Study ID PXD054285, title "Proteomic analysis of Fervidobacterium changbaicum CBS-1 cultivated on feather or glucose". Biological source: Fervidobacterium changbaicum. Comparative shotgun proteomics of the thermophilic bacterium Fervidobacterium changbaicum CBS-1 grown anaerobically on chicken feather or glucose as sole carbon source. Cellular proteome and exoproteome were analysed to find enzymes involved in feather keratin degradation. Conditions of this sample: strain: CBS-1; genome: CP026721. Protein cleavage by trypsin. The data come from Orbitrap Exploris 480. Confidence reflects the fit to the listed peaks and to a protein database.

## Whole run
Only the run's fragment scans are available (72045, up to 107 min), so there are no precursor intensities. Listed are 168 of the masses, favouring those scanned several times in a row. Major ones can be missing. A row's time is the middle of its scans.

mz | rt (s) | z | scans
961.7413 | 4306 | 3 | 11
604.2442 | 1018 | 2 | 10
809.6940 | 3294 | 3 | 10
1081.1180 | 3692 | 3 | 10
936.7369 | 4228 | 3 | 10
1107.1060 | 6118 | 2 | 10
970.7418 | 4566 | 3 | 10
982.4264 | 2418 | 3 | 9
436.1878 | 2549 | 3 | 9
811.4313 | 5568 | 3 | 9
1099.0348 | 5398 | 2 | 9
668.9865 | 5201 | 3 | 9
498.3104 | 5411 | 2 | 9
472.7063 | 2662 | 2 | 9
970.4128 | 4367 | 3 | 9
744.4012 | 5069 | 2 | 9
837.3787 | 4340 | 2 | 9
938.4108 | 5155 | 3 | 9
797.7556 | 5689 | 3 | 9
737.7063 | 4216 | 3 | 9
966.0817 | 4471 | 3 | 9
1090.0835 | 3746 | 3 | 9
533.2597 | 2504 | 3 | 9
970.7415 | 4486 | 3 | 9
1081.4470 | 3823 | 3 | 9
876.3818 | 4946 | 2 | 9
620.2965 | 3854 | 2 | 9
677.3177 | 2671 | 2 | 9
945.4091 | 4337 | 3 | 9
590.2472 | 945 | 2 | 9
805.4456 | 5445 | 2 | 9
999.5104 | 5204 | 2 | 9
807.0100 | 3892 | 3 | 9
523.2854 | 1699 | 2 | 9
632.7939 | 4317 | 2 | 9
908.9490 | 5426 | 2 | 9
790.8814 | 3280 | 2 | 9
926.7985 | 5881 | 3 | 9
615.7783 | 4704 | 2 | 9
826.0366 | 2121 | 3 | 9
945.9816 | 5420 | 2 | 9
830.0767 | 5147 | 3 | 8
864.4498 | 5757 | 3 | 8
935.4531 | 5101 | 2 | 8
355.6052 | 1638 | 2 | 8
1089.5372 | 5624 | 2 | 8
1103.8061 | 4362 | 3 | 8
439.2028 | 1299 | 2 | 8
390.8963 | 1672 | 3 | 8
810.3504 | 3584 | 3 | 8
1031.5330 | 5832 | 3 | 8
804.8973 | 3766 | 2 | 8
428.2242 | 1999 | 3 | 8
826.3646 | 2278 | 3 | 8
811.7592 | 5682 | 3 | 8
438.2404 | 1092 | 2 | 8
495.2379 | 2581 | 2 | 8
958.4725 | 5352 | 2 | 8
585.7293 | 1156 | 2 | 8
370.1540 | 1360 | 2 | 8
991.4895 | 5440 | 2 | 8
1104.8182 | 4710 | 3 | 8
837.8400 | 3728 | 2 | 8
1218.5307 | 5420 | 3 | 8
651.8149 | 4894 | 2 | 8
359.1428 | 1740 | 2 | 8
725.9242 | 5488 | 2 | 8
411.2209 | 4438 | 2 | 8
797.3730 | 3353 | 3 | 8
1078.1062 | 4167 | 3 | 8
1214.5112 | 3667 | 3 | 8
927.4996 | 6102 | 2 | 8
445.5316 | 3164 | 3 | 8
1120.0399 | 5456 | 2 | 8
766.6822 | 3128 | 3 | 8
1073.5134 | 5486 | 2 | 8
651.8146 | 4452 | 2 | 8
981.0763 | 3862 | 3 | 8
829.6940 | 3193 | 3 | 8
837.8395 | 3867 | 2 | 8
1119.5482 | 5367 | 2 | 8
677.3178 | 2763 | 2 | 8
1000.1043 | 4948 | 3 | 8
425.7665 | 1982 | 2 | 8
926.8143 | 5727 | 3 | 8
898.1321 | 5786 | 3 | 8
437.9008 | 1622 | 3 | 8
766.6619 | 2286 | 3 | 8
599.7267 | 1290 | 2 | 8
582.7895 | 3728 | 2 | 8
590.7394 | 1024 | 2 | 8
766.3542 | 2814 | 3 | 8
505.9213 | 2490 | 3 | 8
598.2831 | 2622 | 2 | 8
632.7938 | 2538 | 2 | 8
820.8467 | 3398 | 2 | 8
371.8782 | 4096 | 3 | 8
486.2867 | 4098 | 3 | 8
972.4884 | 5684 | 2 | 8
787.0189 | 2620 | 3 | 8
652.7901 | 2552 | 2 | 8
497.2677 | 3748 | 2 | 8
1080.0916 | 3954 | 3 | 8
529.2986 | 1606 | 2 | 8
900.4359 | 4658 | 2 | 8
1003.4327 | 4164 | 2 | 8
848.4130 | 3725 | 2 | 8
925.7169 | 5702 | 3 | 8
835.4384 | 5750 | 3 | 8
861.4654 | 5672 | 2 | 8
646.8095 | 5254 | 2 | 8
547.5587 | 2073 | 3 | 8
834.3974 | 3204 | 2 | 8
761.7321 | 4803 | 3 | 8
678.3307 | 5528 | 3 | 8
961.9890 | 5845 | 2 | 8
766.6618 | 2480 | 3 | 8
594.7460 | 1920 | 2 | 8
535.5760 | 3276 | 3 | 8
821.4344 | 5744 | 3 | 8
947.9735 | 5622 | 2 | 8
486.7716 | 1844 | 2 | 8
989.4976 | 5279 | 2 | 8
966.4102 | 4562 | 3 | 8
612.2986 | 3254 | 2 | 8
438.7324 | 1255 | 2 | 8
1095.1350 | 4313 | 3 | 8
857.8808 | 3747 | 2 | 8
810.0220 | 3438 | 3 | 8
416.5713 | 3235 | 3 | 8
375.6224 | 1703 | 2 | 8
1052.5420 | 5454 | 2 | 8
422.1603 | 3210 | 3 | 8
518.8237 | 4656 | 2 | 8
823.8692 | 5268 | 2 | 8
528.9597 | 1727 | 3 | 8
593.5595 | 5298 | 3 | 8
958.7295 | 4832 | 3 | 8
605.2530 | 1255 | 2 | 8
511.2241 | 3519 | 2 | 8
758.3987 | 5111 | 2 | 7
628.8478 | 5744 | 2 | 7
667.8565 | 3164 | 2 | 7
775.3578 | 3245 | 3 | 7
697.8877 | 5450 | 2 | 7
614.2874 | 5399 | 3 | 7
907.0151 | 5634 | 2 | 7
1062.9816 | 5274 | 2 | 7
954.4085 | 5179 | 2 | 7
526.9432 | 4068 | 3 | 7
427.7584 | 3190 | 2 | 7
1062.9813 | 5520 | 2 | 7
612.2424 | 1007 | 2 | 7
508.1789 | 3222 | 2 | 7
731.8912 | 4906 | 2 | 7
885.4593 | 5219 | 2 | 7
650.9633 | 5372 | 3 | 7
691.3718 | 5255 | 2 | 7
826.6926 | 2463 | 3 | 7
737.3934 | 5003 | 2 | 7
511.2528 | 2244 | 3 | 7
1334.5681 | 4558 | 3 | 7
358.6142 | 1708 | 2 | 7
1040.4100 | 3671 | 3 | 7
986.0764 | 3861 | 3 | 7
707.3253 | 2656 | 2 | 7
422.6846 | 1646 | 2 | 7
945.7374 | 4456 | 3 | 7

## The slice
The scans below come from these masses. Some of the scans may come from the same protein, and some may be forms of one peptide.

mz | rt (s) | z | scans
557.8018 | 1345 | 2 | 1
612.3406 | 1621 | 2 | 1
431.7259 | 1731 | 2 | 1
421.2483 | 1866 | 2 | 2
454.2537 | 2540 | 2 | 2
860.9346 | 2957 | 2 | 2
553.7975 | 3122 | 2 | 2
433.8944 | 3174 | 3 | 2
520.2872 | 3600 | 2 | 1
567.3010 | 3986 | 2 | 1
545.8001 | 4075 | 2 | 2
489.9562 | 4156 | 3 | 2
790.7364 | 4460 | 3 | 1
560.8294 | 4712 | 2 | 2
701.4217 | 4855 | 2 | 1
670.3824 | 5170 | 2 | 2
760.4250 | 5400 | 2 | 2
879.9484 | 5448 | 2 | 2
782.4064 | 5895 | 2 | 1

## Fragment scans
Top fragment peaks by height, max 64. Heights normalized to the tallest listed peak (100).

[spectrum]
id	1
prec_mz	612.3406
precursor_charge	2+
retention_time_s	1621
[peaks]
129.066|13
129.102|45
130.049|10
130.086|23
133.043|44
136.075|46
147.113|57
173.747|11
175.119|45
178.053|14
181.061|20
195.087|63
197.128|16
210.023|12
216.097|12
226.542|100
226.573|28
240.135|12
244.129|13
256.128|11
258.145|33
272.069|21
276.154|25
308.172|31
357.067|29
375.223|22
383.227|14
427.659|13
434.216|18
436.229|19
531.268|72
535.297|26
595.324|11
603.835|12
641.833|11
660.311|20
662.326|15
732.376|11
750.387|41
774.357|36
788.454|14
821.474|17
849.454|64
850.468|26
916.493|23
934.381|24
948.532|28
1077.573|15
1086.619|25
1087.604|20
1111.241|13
Assigned peaks: 147.113: y1; 276.154: y2; 375.223: y3; 788.454: y7; 916.493: y8; 1086.619: y10; 195.087: b2; 308.172: b3; 436.229: b4; 535.297: b5; 750.387: b7; 849.454: b8; 948.532: b9; 1077.573: b10; 129.102: y1-H2O; 130.086: y1-NH3; 258.145: y2-H2O; 732.376: b7-H2O; 603.835: p-NH3^2
Likeliest peptide: HGIQVSQVVEK (0.99)
Protein: tRNA (Adenosine(37)-N6)-threonylcarbamoyltransferase complex dimerization subunit type 1 TsaB (tsaB, A0ABX5QRW7)

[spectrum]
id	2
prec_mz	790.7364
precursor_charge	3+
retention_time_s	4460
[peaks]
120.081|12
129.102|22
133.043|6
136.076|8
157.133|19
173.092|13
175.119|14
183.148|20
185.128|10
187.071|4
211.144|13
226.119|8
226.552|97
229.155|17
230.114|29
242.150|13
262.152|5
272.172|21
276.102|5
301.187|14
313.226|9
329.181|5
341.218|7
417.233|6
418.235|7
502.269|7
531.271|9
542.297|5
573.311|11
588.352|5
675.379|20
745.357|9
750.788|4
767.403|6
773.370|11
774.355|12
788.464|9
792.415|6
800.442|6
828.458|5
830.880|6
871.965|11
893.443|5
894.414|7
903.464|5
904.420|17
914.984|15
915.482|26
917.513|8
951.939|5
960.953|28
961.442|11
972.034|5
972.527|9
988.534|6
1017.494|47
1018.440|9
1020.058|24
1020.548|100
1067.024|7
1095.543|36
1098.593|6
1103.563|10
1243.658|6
Assigned peaks: 175.119: y1; 262.152: y2; 588.352: y5; 675.379: y6; 788.464: y7; 917.513: y8; 988.534: y9; 1103.563: y10; 185.128: b2; 242.150: b3; 542.297: b6; 767.403: b8; 1095.543: b11; 157.133: a2
Likeliest peptide: LAGAQTPQEQATADAELSNVLSR (0.99)
Protein: LemA family protein (CBS1_07405, A0ABX5QT29)

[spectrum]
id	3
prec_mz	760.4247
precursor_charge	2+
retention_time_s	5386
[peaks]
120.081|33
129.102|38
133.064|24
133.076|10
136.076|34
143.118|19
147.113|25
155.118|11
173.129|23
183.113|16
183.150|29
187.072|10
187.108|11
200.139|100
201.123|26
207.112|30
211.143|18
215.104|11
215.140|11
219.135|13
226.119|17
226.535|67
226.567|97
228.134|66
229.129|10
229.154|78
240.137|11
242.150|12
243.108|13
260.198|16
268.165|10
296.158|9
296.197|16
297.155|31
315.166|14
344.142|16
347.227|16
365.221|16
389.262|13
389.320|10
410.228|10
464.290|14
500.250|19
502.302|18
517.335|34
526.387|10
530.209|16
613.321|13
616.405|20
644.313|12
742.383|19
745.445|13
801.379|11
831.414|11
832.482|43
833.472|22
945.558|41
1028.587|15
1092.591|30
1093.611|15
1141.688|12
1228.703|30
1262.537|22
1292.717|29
Assigned peaks: 147.113: y1; 260.198: y2; 347.227: y3; 517.335: y5; 616.405: y6; 745.445: y7; 832.482: y8; 945.558: y9; 1092.591: y10; 1292.717: y12; 228.134: b2; 315.166: b3; 129.102: y1-H2O; 1141.688: y11-CH4SO; 297.155: b3-H2O; 200.139: a2
Likeliest peptide: NLSLM[Oxidation]LSEVGLSLK (0.99)
Protein: Reactive intermediate/imine deaminase (CBS1_09210, A0ABX5QTV1)

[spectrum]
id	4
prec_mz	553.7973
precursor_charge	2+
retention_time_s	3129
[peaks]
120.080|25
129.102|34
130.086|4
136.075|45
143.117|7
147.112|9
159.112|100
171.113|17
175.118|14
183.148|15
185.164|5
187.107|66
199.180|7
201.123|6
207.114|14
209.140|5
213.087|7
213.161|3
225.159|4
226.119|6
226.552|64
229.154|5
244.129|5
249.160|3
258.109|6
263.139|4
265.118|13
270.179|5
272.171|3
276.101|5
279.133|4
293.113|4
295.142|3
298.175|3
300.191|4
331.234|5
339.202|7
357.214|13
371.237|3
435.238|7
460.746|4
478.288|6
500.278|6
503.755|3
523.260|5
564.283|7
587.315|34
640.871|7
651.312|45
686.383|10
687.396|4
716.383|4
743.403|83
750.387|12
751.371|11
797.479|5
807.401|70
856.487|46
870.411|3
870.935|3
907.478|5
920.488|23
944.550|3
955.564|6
Assigned peaks: 175.118: y1; 435.238: y3; 564.283: y4; 651.312: y5; 750.387: y6; 807.401: y7; 920.488: y8; 460.746: y8^2; 187.107: b2; 300.191: b3; 357.214: b4; 371.237: y3-CH4SO; 587.315: y5-CH4SO; 686.383: y6-CH4SO; 743.403: y7-CH4SO; 856.487: y8-CH4SO; 339.202: b4-H2O; 159.112: a2; 226.119: internal GVS-H2O; 244.129: internal GVS; 270.179: internal VIG
Likeliest peptide: SVIGVSELM[Oxidation]R (0.99)
Protein: Amino acid ABC transporter permease (CBS1_03550, A0ABX5QR01)

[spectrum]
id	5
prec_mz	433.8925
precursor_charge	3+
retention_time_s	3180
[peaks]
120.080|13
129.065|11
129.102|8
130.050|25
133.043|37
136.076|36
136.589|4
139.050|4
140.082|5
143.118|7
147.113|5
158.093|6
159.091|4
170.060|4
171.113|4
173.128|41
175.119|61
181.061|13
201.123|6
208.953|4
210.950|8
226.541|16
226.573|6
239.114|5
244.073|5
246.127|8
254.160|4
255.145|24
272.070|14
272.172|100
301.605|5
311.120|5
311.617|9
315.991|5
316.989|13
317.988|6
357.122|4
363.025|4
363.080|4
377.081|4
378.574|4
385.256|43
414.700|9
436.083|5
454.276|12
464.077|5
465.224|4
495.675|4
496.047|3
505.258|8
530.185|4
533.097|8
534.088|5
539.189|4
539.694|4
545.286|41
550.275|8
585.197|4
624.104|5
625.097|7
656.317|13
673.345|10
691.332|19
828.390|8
Assigned peaks: 175.119: y1; 505.258: y4; 691.332: y5; 828.390: y6; 414.700: y6^2; 465.224: y7^2; 550.275: y9^2; 201.123: b2; 158.093: y1-NH3; 173.128: a2; 159.091: imm(W)
Likeliest peptide: SLGLTHWQAMR (0.99)
Protein: Amino acid ABC transporter permease (CBS1_03550, A0ABX5QR01)

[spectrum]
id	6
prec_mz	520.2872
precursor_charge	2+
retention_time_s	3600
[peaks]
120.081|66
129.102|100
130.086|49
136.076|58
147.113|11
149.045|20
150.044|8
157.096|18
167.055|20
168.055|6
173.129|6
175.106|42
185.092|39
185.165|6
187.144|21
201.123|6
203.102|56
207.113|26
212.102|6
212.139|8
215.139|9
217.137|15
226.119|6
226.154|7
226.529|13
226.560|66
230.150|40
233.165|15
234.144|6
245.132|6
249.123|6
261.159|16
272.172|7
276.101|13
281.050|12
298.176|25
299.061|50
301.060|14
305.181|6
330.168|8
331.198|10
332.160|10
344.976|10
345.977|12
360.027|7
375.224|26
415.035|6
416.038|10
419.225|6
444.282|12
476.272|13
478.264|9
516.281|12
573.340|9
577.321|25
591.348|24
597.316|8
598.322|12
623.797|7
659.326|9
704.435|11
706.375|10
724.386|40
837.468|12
Assigned peaks: 375.224: y3; 476.272: y4; 577.321: y5; 724.386: y6; 837.468: y7; 203.102: b2; 706.375: y6-H2O; 185.092: b2-H2O; 298.176: b3-H2O; 175.106: a2; 331.198: internal TTK; 444.282: internal TTKL; 478.264: internal FTTK; 120.081: imm(F)
Likeliest peptide: TTIFTTKLD (0.99)
Protein: Reactive intermediate/imine deaminase (CBS1_09210, A0ABX5QTV1)

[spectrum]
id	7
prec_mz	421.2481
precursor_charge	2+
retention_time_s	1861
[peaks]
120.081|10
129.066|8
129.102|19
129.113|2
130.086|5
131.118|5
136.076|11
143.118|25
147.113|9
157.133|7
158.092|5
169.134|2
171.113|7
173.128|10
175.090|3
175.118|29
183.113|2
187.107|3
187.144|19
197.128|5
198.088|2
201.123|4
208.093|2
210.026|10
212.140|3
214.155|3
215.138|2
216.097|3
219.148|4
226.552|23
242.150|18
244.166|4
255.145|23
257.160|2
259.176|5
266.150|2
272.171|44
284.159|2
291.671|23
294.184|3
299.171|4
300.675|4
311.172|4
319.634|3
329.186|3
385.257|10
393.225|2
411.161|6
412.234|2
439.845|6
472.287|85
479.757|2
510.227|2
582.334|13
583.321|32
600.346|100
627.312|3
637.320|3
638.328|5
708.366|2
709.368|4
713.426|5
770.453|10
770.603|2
Assigned peaks: 175.118: y1; 272.171: y2; 385.257: y3; 472.287: y4; 600.346: y5; 300.675: y5^2; 713.426: y6; 770.453: y7; 129.066: b2; 242.150: b3; 158.092: y1-NH3; 255.145: y2-NH3; 582.334: y5-H2O; 583.321: y5-NH3; 291.671: y5-H2O^2; 214.155: a3; 143.118: internal GI-CO; 171.113: internal GI; 173.128: internal SI-CO; 183.113: internal SI-H2O; 198.088: internal QS-H2O; 201.123: internal SI; 216.097: internal QS; 299.171: internal GIQ; 129.113: imm(R)
Likeliest peptide: AGIQSIPR (0.99)
Protein: Amino acid ABC transporter permease (CBS1_03550, A0ABX5QR01)

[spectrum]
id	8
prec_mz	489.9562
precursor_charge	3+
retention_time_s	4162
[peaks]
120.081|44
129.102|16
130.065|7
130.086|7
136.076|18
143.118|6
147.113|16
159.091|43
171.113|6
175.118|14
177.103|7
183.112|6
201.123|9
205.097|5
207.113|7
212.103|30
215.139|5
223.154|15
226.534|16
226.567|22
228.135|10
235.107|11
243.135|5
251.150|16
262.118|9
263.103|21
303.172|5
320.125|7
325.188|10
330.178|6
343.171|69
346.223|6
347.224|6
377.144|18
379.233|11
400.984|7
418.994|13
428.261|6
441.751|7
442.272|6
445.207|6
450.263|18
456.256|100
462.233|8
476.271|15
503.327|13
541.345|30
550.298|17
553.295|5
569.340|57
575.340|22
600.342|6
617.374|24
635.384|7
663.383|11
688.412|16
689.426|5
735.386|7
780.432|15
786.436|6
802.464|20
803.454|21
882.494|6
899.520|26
Assigned peaks: 147.113: y1; 347.224: y3; 476.271: y4; 575.340: y5; 802.464: y7; 899.520: y8; 450.263: y8^2; 343.171: b3; 456.256: b4; 569.340: b5; 780.432: b7; 129.102: y1-H2O; 130.086: y1-NH3; 882.494: y8-NH3; 441.751: y8-NH3^2; 325.188: b6-NH3^2; 428.261: a4; 541.345: a5; 183.112: internal TV-H2O; 201.123: internal TV; 212.103: internal PN; 228.135: internal NL; 553.295: internal PNLVE
Likeliest peptide: RADLIPNLVETVK (0.99)
Protein: LemA family protein (CBS1_07405, A0ABX5QT29)
Probably co-isolated: HLLEGIWNSLKR (3+, m/z 489.28): 175.118: y1; 251.150: b2; 503.327: y4; 550.298: b5; 617.374: y5; 663.383: b6; 803.454: y6

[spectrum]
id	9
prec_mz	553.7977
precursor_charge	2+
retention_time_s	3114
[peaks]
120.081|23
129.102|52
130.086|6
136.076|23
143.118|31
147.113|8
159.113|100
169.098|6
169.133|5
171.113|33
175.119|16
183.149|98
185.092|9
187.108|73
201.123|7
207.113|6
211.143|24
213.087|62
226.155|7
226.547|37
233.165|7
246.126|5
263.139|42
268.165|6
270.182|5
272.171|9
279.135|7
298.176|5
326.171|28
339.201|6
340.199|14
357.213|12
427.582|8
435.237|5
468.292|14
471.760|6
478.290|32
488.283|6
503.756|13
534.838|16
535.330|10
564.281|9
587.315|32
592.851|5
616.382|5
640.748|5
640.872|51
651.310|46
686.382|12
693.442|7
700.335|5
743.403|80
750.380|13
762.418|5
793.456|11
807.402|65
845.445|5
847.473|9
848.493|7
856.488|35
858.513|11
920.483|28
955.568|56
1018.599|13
Same precursor as scan 4 and at about the same time. Shared peaks include scan 4's b4, y1, y3, y4, y5, y6, y7 and y8.
Assigned peaks: 175.119: y1; 435.237: y3; 564.281: y4; 651.310: y5; 750.380: y6; 807.402: y7; 920.483: y8; 187.108: b2; 357.213: b4; 587.315: y5-CH4SO; 686.382: y6-CH4SO; 743.403: y7-CH4SO; 856.488: y8-CH4SO; 169.098: b2-H2O; 339.201: b4-H2O; 159.113: a2; 270.182: internal VIG
Likeliest peptide: SVIGVSELM[Oxidation]R (0.99)
Protein: Amino acid ABC transporter permease (CBS1_03550, A0ABX5QR01)

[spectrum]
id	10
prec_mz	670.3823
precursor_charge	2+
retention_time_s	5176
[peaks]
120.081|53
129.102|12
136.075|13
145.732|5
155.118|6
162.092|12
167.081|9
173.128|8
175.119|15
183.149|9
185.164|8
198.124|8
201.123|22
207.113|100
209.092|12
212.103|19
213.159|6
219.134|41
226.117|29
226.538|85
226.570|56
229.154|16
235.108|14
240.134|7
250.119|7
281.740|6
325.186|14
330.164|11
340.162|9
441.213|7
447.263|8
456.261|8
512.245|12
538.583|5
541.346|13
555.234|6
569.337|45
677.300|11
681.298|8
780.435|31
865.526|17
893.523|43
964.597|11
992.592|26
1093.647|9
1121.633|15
Relative to scan 8, this peptide measures about 128.10 Da lighter. Shared peaks include that scan's b4, b5 and b7. Shifted by that mass: that scan's y3 to 219.134 (y2 here).
Assigned peaks: 219.134: y2; 456.261: b4; 569.337: b5; 780.435: b7; 893.523: b8; 447.263: b8^2; 992.592: b9; 1121.633: b10; 201.123: y2-H2O; 330.164: y3-H2O; 325.186: b6-NH3^2; 541.346: a5; 865.526: a8; 964.597: a9
Likeliest peptide: RADLIPNLVETV (0.99)
Protein: LemA family protein (CBS1_07405, A0ABX5QT29)

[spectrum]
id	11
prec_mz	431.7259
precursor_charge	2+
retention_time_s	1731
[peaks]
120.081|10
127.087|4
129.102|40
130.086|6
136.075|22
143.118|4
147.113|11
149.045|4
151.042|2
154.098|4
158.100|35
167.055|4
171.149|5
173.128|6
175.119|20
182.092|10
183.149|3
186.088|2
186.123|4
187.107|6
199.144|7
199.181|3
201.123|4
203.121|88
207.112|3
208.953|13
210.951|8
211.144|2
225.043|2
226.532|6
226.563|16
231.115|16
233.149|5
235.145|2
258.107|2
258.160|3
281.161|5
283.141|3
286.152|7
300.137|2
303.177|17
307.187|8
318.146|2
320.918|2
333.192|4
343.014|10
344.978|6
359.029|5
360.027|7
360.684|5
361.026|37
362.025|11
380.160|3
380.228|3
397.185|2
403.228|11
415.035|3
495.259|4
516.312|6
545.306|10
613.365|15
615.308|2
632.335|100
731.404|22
Assigned peaks: 175.119: y1; 303.177: y2; 545.306: y4; 632.335: y5; 731.404: y6; 231.115: b2; 318.146: b3; 286.152: y2-NH3; 615.308: y5-NH3; 300.137: b3-H2O; 203.121: a2; 173.128: internal SL-CO; 187.107: internal VS; 201.123: internal SL; 258.107: internal EQ
Likeliest peptide: MVSLEQR (0.75) / anything else (0.25)
Protein: LemA family protein (CBS1_07405, A0ABX5QT29), if the peptide is right

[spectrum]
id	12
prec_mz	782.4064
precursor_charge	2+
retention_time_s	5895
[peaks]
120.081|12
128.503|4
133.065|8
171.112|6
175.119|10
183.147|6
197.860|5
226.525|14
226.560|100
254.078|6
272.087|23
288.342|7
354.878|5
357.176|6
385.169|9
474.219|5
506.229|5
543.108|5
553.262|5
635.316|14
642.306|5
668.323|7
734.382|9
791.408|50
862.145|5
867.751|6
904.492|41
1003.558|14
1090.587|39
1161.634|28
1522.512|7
Assigned peaks: 175.119: y1; 635.316: y5; 734.382: y6; 791.408: y7; 904.492: y8; 1003.558: y9; 1090.587: y10; 1161.634: y11; 474.219: b5; 272.087: b3-H2O; 385.169: b4-H2O; 642.306: b7-H2O; 171.112: internal IG
Likeliest peptide: DSSLASVIGVSELMR (0.50) / DSSLASVIGVAELM[Oxidation]R (0.50)
Another sequence also explains some of the peaks.
Protein: Amino acid ABC transporter permease (CBS1_03550, A0ABX5QR01), if the peptide is right

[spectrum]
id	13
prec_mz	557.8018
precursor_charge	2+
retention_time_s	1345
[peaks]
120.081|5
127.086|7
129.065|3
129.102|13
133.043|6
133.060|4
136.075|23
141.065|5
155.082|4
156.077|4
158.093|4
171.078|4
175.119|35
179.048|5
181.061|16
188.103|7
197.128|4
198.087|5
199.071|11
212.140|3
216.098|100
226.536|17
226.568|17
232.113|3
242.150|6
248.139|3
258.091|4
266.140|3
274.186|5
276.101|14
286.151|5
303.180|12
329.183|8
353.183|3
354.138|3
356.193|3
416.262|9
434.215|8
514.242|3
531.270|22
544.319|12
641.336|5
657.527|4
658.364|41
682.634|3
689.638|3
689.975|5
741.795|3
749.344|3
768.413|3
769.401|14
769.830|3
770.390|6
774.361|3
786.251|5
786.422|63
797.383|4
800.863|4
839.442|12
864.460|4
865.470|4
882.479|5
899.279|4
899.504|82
Assigned peaks: 175.119: y1; 303.180: y2; 416.262: y3; 544.319: y4; 658.364: y5; 786.422: y6; 899.504: y7; 216.098: b2; 329.183: b3; 158.093: y1-NH3; 286.151: y2-NH3; 641.336: y5-NH3; 769.401: y6-NH3; 882.479: y7-NH3; 198.087: b2-H2O; 199.071: b2-NH3; 188.103: a2; 242.150: internal QI; 356.193: internal IQN
Likeliest peptide: SQIQNQLQR (0.99)
Protein: LemA family protein (CBS1_07405, A0ABX5QT29)

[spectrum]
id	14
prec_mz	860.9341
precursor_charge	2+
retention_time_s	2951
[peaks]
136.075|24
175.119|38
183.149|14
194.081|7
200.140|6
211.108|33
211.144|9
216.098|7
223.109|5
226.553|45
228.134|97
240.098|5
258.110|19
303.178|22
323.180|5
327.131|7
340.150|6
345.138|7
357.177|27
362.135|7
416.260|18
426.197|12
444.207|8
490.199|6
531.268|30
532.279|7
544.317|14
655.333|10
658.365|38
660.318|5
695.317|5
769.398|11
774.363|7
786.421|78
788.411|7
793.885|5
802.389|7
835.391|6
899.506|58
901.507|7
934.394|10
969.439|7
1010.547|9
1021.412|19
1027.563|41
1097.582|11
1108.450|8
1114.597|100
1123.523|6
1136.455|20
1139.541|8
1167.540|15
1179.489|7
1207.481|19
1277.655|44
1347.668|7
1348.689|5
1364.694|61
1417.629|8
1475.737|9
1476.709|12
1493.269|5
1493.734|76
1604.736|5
Against scan 13, the neutral mass is about 606.26 Da heavier. Shared peaks include scan 13's y1, y2, y3, y4, y5, y6 and y7.
Assigned peaks: 175.119: y1; 303.178: y2; 416.260: y3; 544.317: y4; 658.365: y5; 786.421: y6; 899.506: y7; 1027.563: y8; 1114.597: y9; 1277.655: y10; 1364.694: y11; 1493.734: y12; 228.134: b2; 357.177: b3; 444.207: b4; 769.398: y6-NH3; 1010.547: y8-NH3; 1347.668: y11-NH3; 1476.709: y12-NH3; 802.389: y13-H2O^2; 211.108: b2-NH3; 340.150: b3-NH3; 426.197: b4-H2O; 200.140: a2; 216.098: internal SQ; 240.098: internal QE-H2O; 258.110: internal QE; 327.131: internal QES-H2O; 345.138: internal QES; 136.075: imm(Y)
Likeliest peptide: VQESYSQIQNQLQR (0.99)
Protein: LemA family protein (CBS1_07405, A0ABX5QT29)

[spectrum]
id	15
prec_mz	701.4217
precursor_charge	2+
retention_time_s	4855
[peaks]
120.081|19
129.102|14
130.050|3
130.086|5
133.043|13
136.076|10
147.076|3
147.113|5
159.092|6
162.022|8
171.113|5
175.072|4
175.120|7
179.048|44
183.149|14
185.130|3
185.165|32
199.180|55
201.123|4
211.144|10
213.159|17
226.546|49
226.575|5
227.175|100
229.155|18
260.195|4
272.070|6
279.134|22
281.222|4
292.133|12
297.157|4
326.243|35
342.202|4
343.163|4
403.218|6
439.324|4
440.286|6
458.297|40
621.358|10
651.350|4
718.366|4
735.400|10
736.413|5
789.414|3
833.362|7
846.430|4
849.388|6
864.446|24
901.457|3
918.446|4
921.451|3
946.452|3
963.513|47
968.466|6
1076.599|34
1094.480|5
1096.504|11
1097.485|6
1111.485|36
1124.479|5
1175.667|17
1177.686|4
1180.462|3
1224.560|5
Assigned peaks: 147.113: y1; 260.195: y2; 458.297: y4; 621.358: y5; 735.400: y6; 864.446: y7; 963.513: y8; 1076.599: y9; 1175.667: y10; 227.175: b2; 326.243: b3; 439.324: b4; 129.102: y1-H2O; 130.086: y1-NH3; 440.286: y4-H2O; 846.430: y7-H2O; 199.180: a2; 185.165: internal LV-CO; 213.159: internal LV; 342.202: internal IVE; 343.163: internal VEN; 136.076: imm(Y)
Likeliest peptide: LLVIVENYPTLK (0.99)
Protein: LemA family protein (CBS1_07405, A0ABX5QT29)

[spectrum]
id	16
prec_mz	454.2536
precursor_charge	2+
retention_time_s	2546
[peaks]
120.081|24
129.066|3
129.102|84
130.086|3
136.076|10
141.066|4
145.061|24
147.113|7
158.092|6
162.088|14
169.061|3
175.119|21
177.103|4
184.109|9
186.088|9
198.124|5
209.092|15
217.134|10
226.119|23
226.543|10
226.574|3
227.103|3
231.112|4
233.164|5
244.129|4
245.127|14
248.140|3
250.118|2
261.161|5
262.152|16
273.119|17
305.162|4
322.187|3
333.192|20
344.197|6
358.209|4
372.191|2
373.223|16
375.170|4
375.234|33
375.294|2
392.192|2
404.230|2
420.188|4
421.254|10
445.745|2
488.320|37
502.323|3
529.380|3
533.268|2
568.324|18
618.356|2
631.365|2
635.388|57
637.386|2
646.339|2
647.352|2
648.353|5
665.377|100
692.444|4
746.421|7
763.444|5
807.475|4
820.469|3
Assigned peaks: 175.119: y1; 262.152: y2; 375.234: y3; 488.320: y4; 635.388: y5; 763.444: y6; 820.469: y7; 145.061: b2; 273.119: b3; 420.188: b4; 533.268: b5; 158.092: y1-NH3; 358.209: y3-NH3; 618.356: y5-NH3; 746.421: y6-NH3; 373.223: y6-H2O^2; 245.127: a3; 392.192: a4; 186.088: internal GQ; 233.164: internal FI-CO; 261.161: internal FI; 120.081: imm(F)
Likeliest peptide: SGQFIISR (0.99)
Protein: Amino acid ABC transporter permease (CBS1_03550, A0ABX5QR01)

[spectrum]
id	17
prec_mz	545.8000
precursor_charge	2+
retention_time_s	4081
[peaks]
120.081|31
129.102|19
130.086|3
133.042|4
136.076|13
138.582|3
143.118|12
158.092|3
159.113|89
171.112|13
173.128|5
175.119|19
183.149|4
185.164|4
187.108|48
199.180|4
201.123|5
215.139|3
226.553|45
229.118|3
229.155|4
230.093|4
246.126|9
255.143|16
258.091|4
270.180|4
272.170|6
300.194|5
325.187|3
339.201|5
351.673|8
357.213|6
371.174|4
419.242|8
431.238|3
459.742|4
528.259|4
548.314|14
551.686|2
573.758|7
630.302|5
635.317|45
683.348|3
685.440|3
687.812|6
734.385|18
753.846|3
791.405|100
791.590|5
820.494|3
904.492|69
Relative to scan 4, the neutral mass is about 15.99 Da lighter. Shared peaks include that scan's b2, b3, b4 and y1. Moved by the same mass: that scan's y3 to 419.242, y5 to 635.317, y6 to 734.385, y7 to 791.405, y8 to 904.492.
Assigned peaks: 175.119: y1; 419.242: y3; 635.317: y5; 734.385: y6; 791.405: y7; 904.492: y8; 187.108: b2; 300.194: b3; 357.213: b4; 158.092: y1-NH3; 339.201: b4-H2O; 159.113: a2; 143.118: internal IG-CO; 171.112: internal IG; 270.180: internal VIG
Likeliest peptide: SVIGVSELMR (0.99)
Protein: Amino acid ABC transporter permease (CBS1_03550, A0ABX5QR01)

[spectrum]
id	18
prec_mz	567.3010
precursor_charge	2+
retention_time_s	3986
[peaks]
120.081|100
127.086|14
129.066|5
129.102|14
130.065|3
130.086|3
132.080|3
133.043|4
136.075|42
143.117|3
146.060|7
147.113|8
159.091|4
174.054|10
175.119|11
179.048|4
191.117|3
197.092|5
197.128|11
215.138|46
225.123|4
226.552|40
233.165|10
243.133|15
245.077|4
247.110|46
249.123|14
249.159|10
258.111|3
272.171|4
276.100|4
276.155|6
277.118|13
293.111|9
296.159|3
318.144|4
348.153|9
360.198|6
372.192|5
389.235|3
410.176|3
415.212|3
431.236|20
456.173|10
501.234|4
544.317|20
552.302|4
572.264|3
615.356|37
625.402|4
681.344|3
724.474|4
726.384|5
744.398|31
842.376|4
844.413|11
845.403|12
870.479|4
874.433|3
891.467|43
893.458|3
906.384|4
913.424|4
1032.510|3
Assigned peaks: 175.119: y1; 360.198: y3; 431.236: y4; 544.317: y5; 615.356: y6; 744.398: y7; 891.467: y8; 243.133: b2; 726.384: y7-H2O; 874.433: y8-NH3; 225.123: b2-H2O; 372.192: b3-H2O; 501.234: b4-H2O; 572.264: b5-H2O; 215.138: a2; 249.123: internal FE-CO; 277.118: internal FE; 348.153: internal FEA; 120.081: imm(F)
Likeliest peptide: EIFEALANAR (0.99)
Protein: LemA family protein (CBS1_07405, A0ABX5QT29)

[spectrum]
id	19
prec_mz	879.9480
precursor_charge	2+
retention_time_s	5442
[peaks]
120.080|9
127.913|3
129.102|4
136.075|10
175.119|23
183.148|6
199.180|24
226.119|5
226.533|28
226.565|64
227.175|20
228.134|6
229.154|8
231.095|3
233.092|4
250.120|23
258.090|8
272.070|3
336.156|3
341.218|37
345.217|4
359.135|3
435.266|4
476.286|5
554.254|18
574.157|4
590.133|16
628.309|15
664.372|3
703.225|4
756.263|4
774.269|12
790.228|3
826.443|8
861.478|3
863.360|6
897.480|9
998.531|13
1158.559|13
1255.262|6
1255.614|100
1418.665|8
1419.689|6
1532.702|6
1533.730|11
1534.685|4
Assigned peaks: 175.119: y1; 435.266: y3; 826.443: y6; 897.480: y7; 998.531: y8; 1158.559: y9; 1255.614: y10; 628.309: y10^2; 1418.665: y11; 1532.702: y12; 227.175: b2; 341.218: b3; 199.180: a2; 228.134: internal IN; 258.090: internal PC[Carbamidomethyl]; 336.156: internal TAY; 359.135: internal PC[Carbamidomethyl]T; 120.080: imm(F); 136.075: imm(Y)
Likeliest peptide: LINYPC[Carbamidomethyl]TAYVEFLR (0.99)
Protein: Amino acid ABC transporter permease (CBS1_03550, A0ABX5QR01)

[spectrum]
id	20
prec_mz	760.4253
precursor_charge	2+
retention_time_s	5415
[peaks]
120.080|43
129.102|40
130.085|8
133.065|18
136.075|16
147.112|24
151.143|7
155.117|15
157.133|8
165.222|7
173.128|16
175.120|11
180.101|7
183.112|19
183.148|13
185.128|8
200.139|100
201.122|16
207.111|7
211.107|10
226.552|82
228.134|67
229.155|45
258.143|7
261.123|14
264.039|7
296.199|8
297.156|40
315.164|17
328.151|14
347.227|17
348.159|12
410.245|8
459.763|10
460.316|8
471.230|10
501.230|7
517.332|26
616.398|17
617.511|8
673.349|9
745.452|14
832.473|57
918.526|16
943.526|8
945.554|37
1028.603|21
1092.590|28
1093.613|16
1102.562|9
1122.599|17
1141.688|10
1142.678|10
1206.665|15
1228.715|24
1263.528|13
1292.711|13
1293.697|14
Same precursor as scan 3 and at about the same time. Shared peaks include scan 3's y3, y5, y6, y7, y8, y9, y10 and y12.
Assigned peaks: 147.112: y1; 347.227: y3; 460.316: y4; 517.332: y5; 616.398: y6; 745.452: y7; 832.473: y8; 945.554: y9; 1092.590: y10; 1292.711: y12; 228.134: b2; 315.164: b3; 129.102: y1-H2O; 130.085: y1-NH3; 1228.715: y12-CH4SO; 211.107: b2-NH3; 297.156: b3-H2O; 410.245: b4-H2O; 200.139: a2; 173.128: internal LS-CO; 183.112: internal LS-H2O; 201.122: internal LS; 258.143: internal GLS; 261.123: internal LM[Oxidation]; 348.159: internal SLM[Oxidation]
Likeliest peptide: NLSLM[Oxidation]LSEVGLSLK (0.99)
Protein: Reactive intermediate/imine deaminase (CBS1_09210, A0ABX5QTV1)

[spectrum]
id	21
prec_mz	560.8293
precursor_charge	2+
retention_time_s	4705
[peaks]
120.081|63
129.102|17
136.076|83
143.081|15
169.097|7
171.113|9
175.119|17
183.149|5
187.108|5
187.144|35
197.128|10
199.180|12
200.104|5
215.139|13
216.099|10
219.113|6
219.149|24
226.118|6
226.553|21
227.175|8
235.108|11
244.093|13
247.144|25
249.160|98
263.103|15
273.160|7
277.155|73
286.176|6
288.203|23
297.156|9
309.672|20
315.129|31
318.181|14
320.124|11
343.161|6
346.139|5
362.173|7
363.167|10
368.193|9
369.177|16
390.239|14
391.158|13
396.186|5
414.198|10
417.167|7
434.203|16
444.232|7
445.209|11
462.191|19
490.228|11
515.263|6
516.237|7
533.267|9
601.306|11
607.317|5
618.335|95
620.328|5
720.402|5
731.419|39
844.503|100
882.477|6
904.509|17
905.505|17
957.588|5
Assigned peaks: 175.119: y1; 618.335: y5; 309.672: y5^2; 731.419: y6; 844.503: y7; 957.588: y8; 277.155: b2; 390.239: b3; 601.306: y5-NH3; 249.160: a2; 199.180: internal II-CO; 200.104: internal QA; 219.113: internal AF; 226.118: internal PQ; 227.175: internal II; 297.156: internal PQA; 120.081: imm(F); 136.076: imm(Y)
Likeliest peptide: YIILPQAFR (0.99)
Protein: Amino acid ABC transporter permease (CBS1_03550, A0ABX5QR01)

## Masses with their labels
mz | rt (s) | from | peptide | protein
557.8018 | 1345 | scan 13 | SQIQNQLQR | LemA family protein (A0ABX5QT29)
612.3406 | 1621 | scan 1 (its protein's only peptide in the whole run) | HGIQVSQVVEK | tsaB (rests on one peptide)
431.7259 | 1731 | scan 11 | MVSLEQR (uncertain) | LemA family protein (A0ABX5QT29), if the peptide is right
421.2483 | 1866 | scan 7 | AGIQSIPR | Amino acid ABC transporter permease (A0ABX5QR01)
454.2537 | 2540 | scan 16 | SGQFIISR | Amino acid ABC transporter permease (A0ABX5QR01)
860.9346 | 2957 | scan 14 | VQESYSQIQNQLQR | LemA family protein (A0ABX5QT29)
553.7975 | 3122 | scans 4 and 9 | SVIGVSELM[Oxidation]R | Amino acid ABC transporter permease (A0ABX5QR01)
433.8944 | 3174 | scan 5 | SLGLTHWQAMR | Amino acid ABC transporter permease (A0ABX5QR01)
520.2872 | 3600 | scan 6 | TTIFTTKLD | Reactive intermediate/imine deaminase (A0ABX5QTV1)
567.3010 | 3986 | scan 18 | EIFEALANAR | LemA family protein (A0ABX5QT29)
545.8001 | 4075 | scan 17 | SVIGVSELMR | Amino acid ABC transporter permease (A0ABX5QR01)
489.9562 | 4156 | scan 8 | RADLIPNLVETVK | LemA family protein (A0ABX5QT29)
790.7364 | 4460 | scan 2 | LAGAQTPQEQATADAELSNVLSR | LemA family protein (A0ABX5QT29)
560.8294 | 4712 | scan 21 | YIILPQAFR | Amino acid ABC transporter permease (A0ABX5QR01)
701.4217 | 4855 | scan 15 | LLVIVENYPTLK | LemA family protein (A0ABX5QT29)
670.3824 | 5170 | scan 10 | RADLIPNLVETV | LemA family protein (A0ABX5QT29)
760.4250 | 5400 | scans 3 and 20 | NLSLM[Oxidation]LSEVGLSLK | Reactive intermediate/imine deaminase (A0ABX5QTV1)
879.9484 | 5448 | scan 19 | LINYPC[Carbamidomethyl]TAYVEFLR | Amino acid ABC transporter permease (A0ABX5QR01)
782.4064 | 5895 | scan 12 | DSSLASVIGVSELMR (only a guess) | Amino acid ABC transporter permease (A0ABX5QR01), if the peptide is right

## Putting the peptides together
- Scans 2, 8, 10, 13, 14, 15 and 18: 7 peptides of LemA family protein (CBS1_07405, A0ABX5QT29). These scans cover residues 38-64, 72-81 and 84-118 of its 189 residues. Scan 11 may belong here too.
- Scans 3, 6 and 20: 2 peptides of Reactive intermediate/imine deaminase (CBS1_09210, A0ABX5QTV1). These scans cover residues 56-69 and 74-82 of its 127 residues.
- Scans 4, 5, 7, 9, 16, 17, 19 and 21: 6 peptides of Amino acid ABC transporter permease (CBS1_03550, A0ABX5QR01). These scans cover residues 49-62, 108-115, 123-142 and 163-180 of its 216 residues. Scan 12 may belong here too.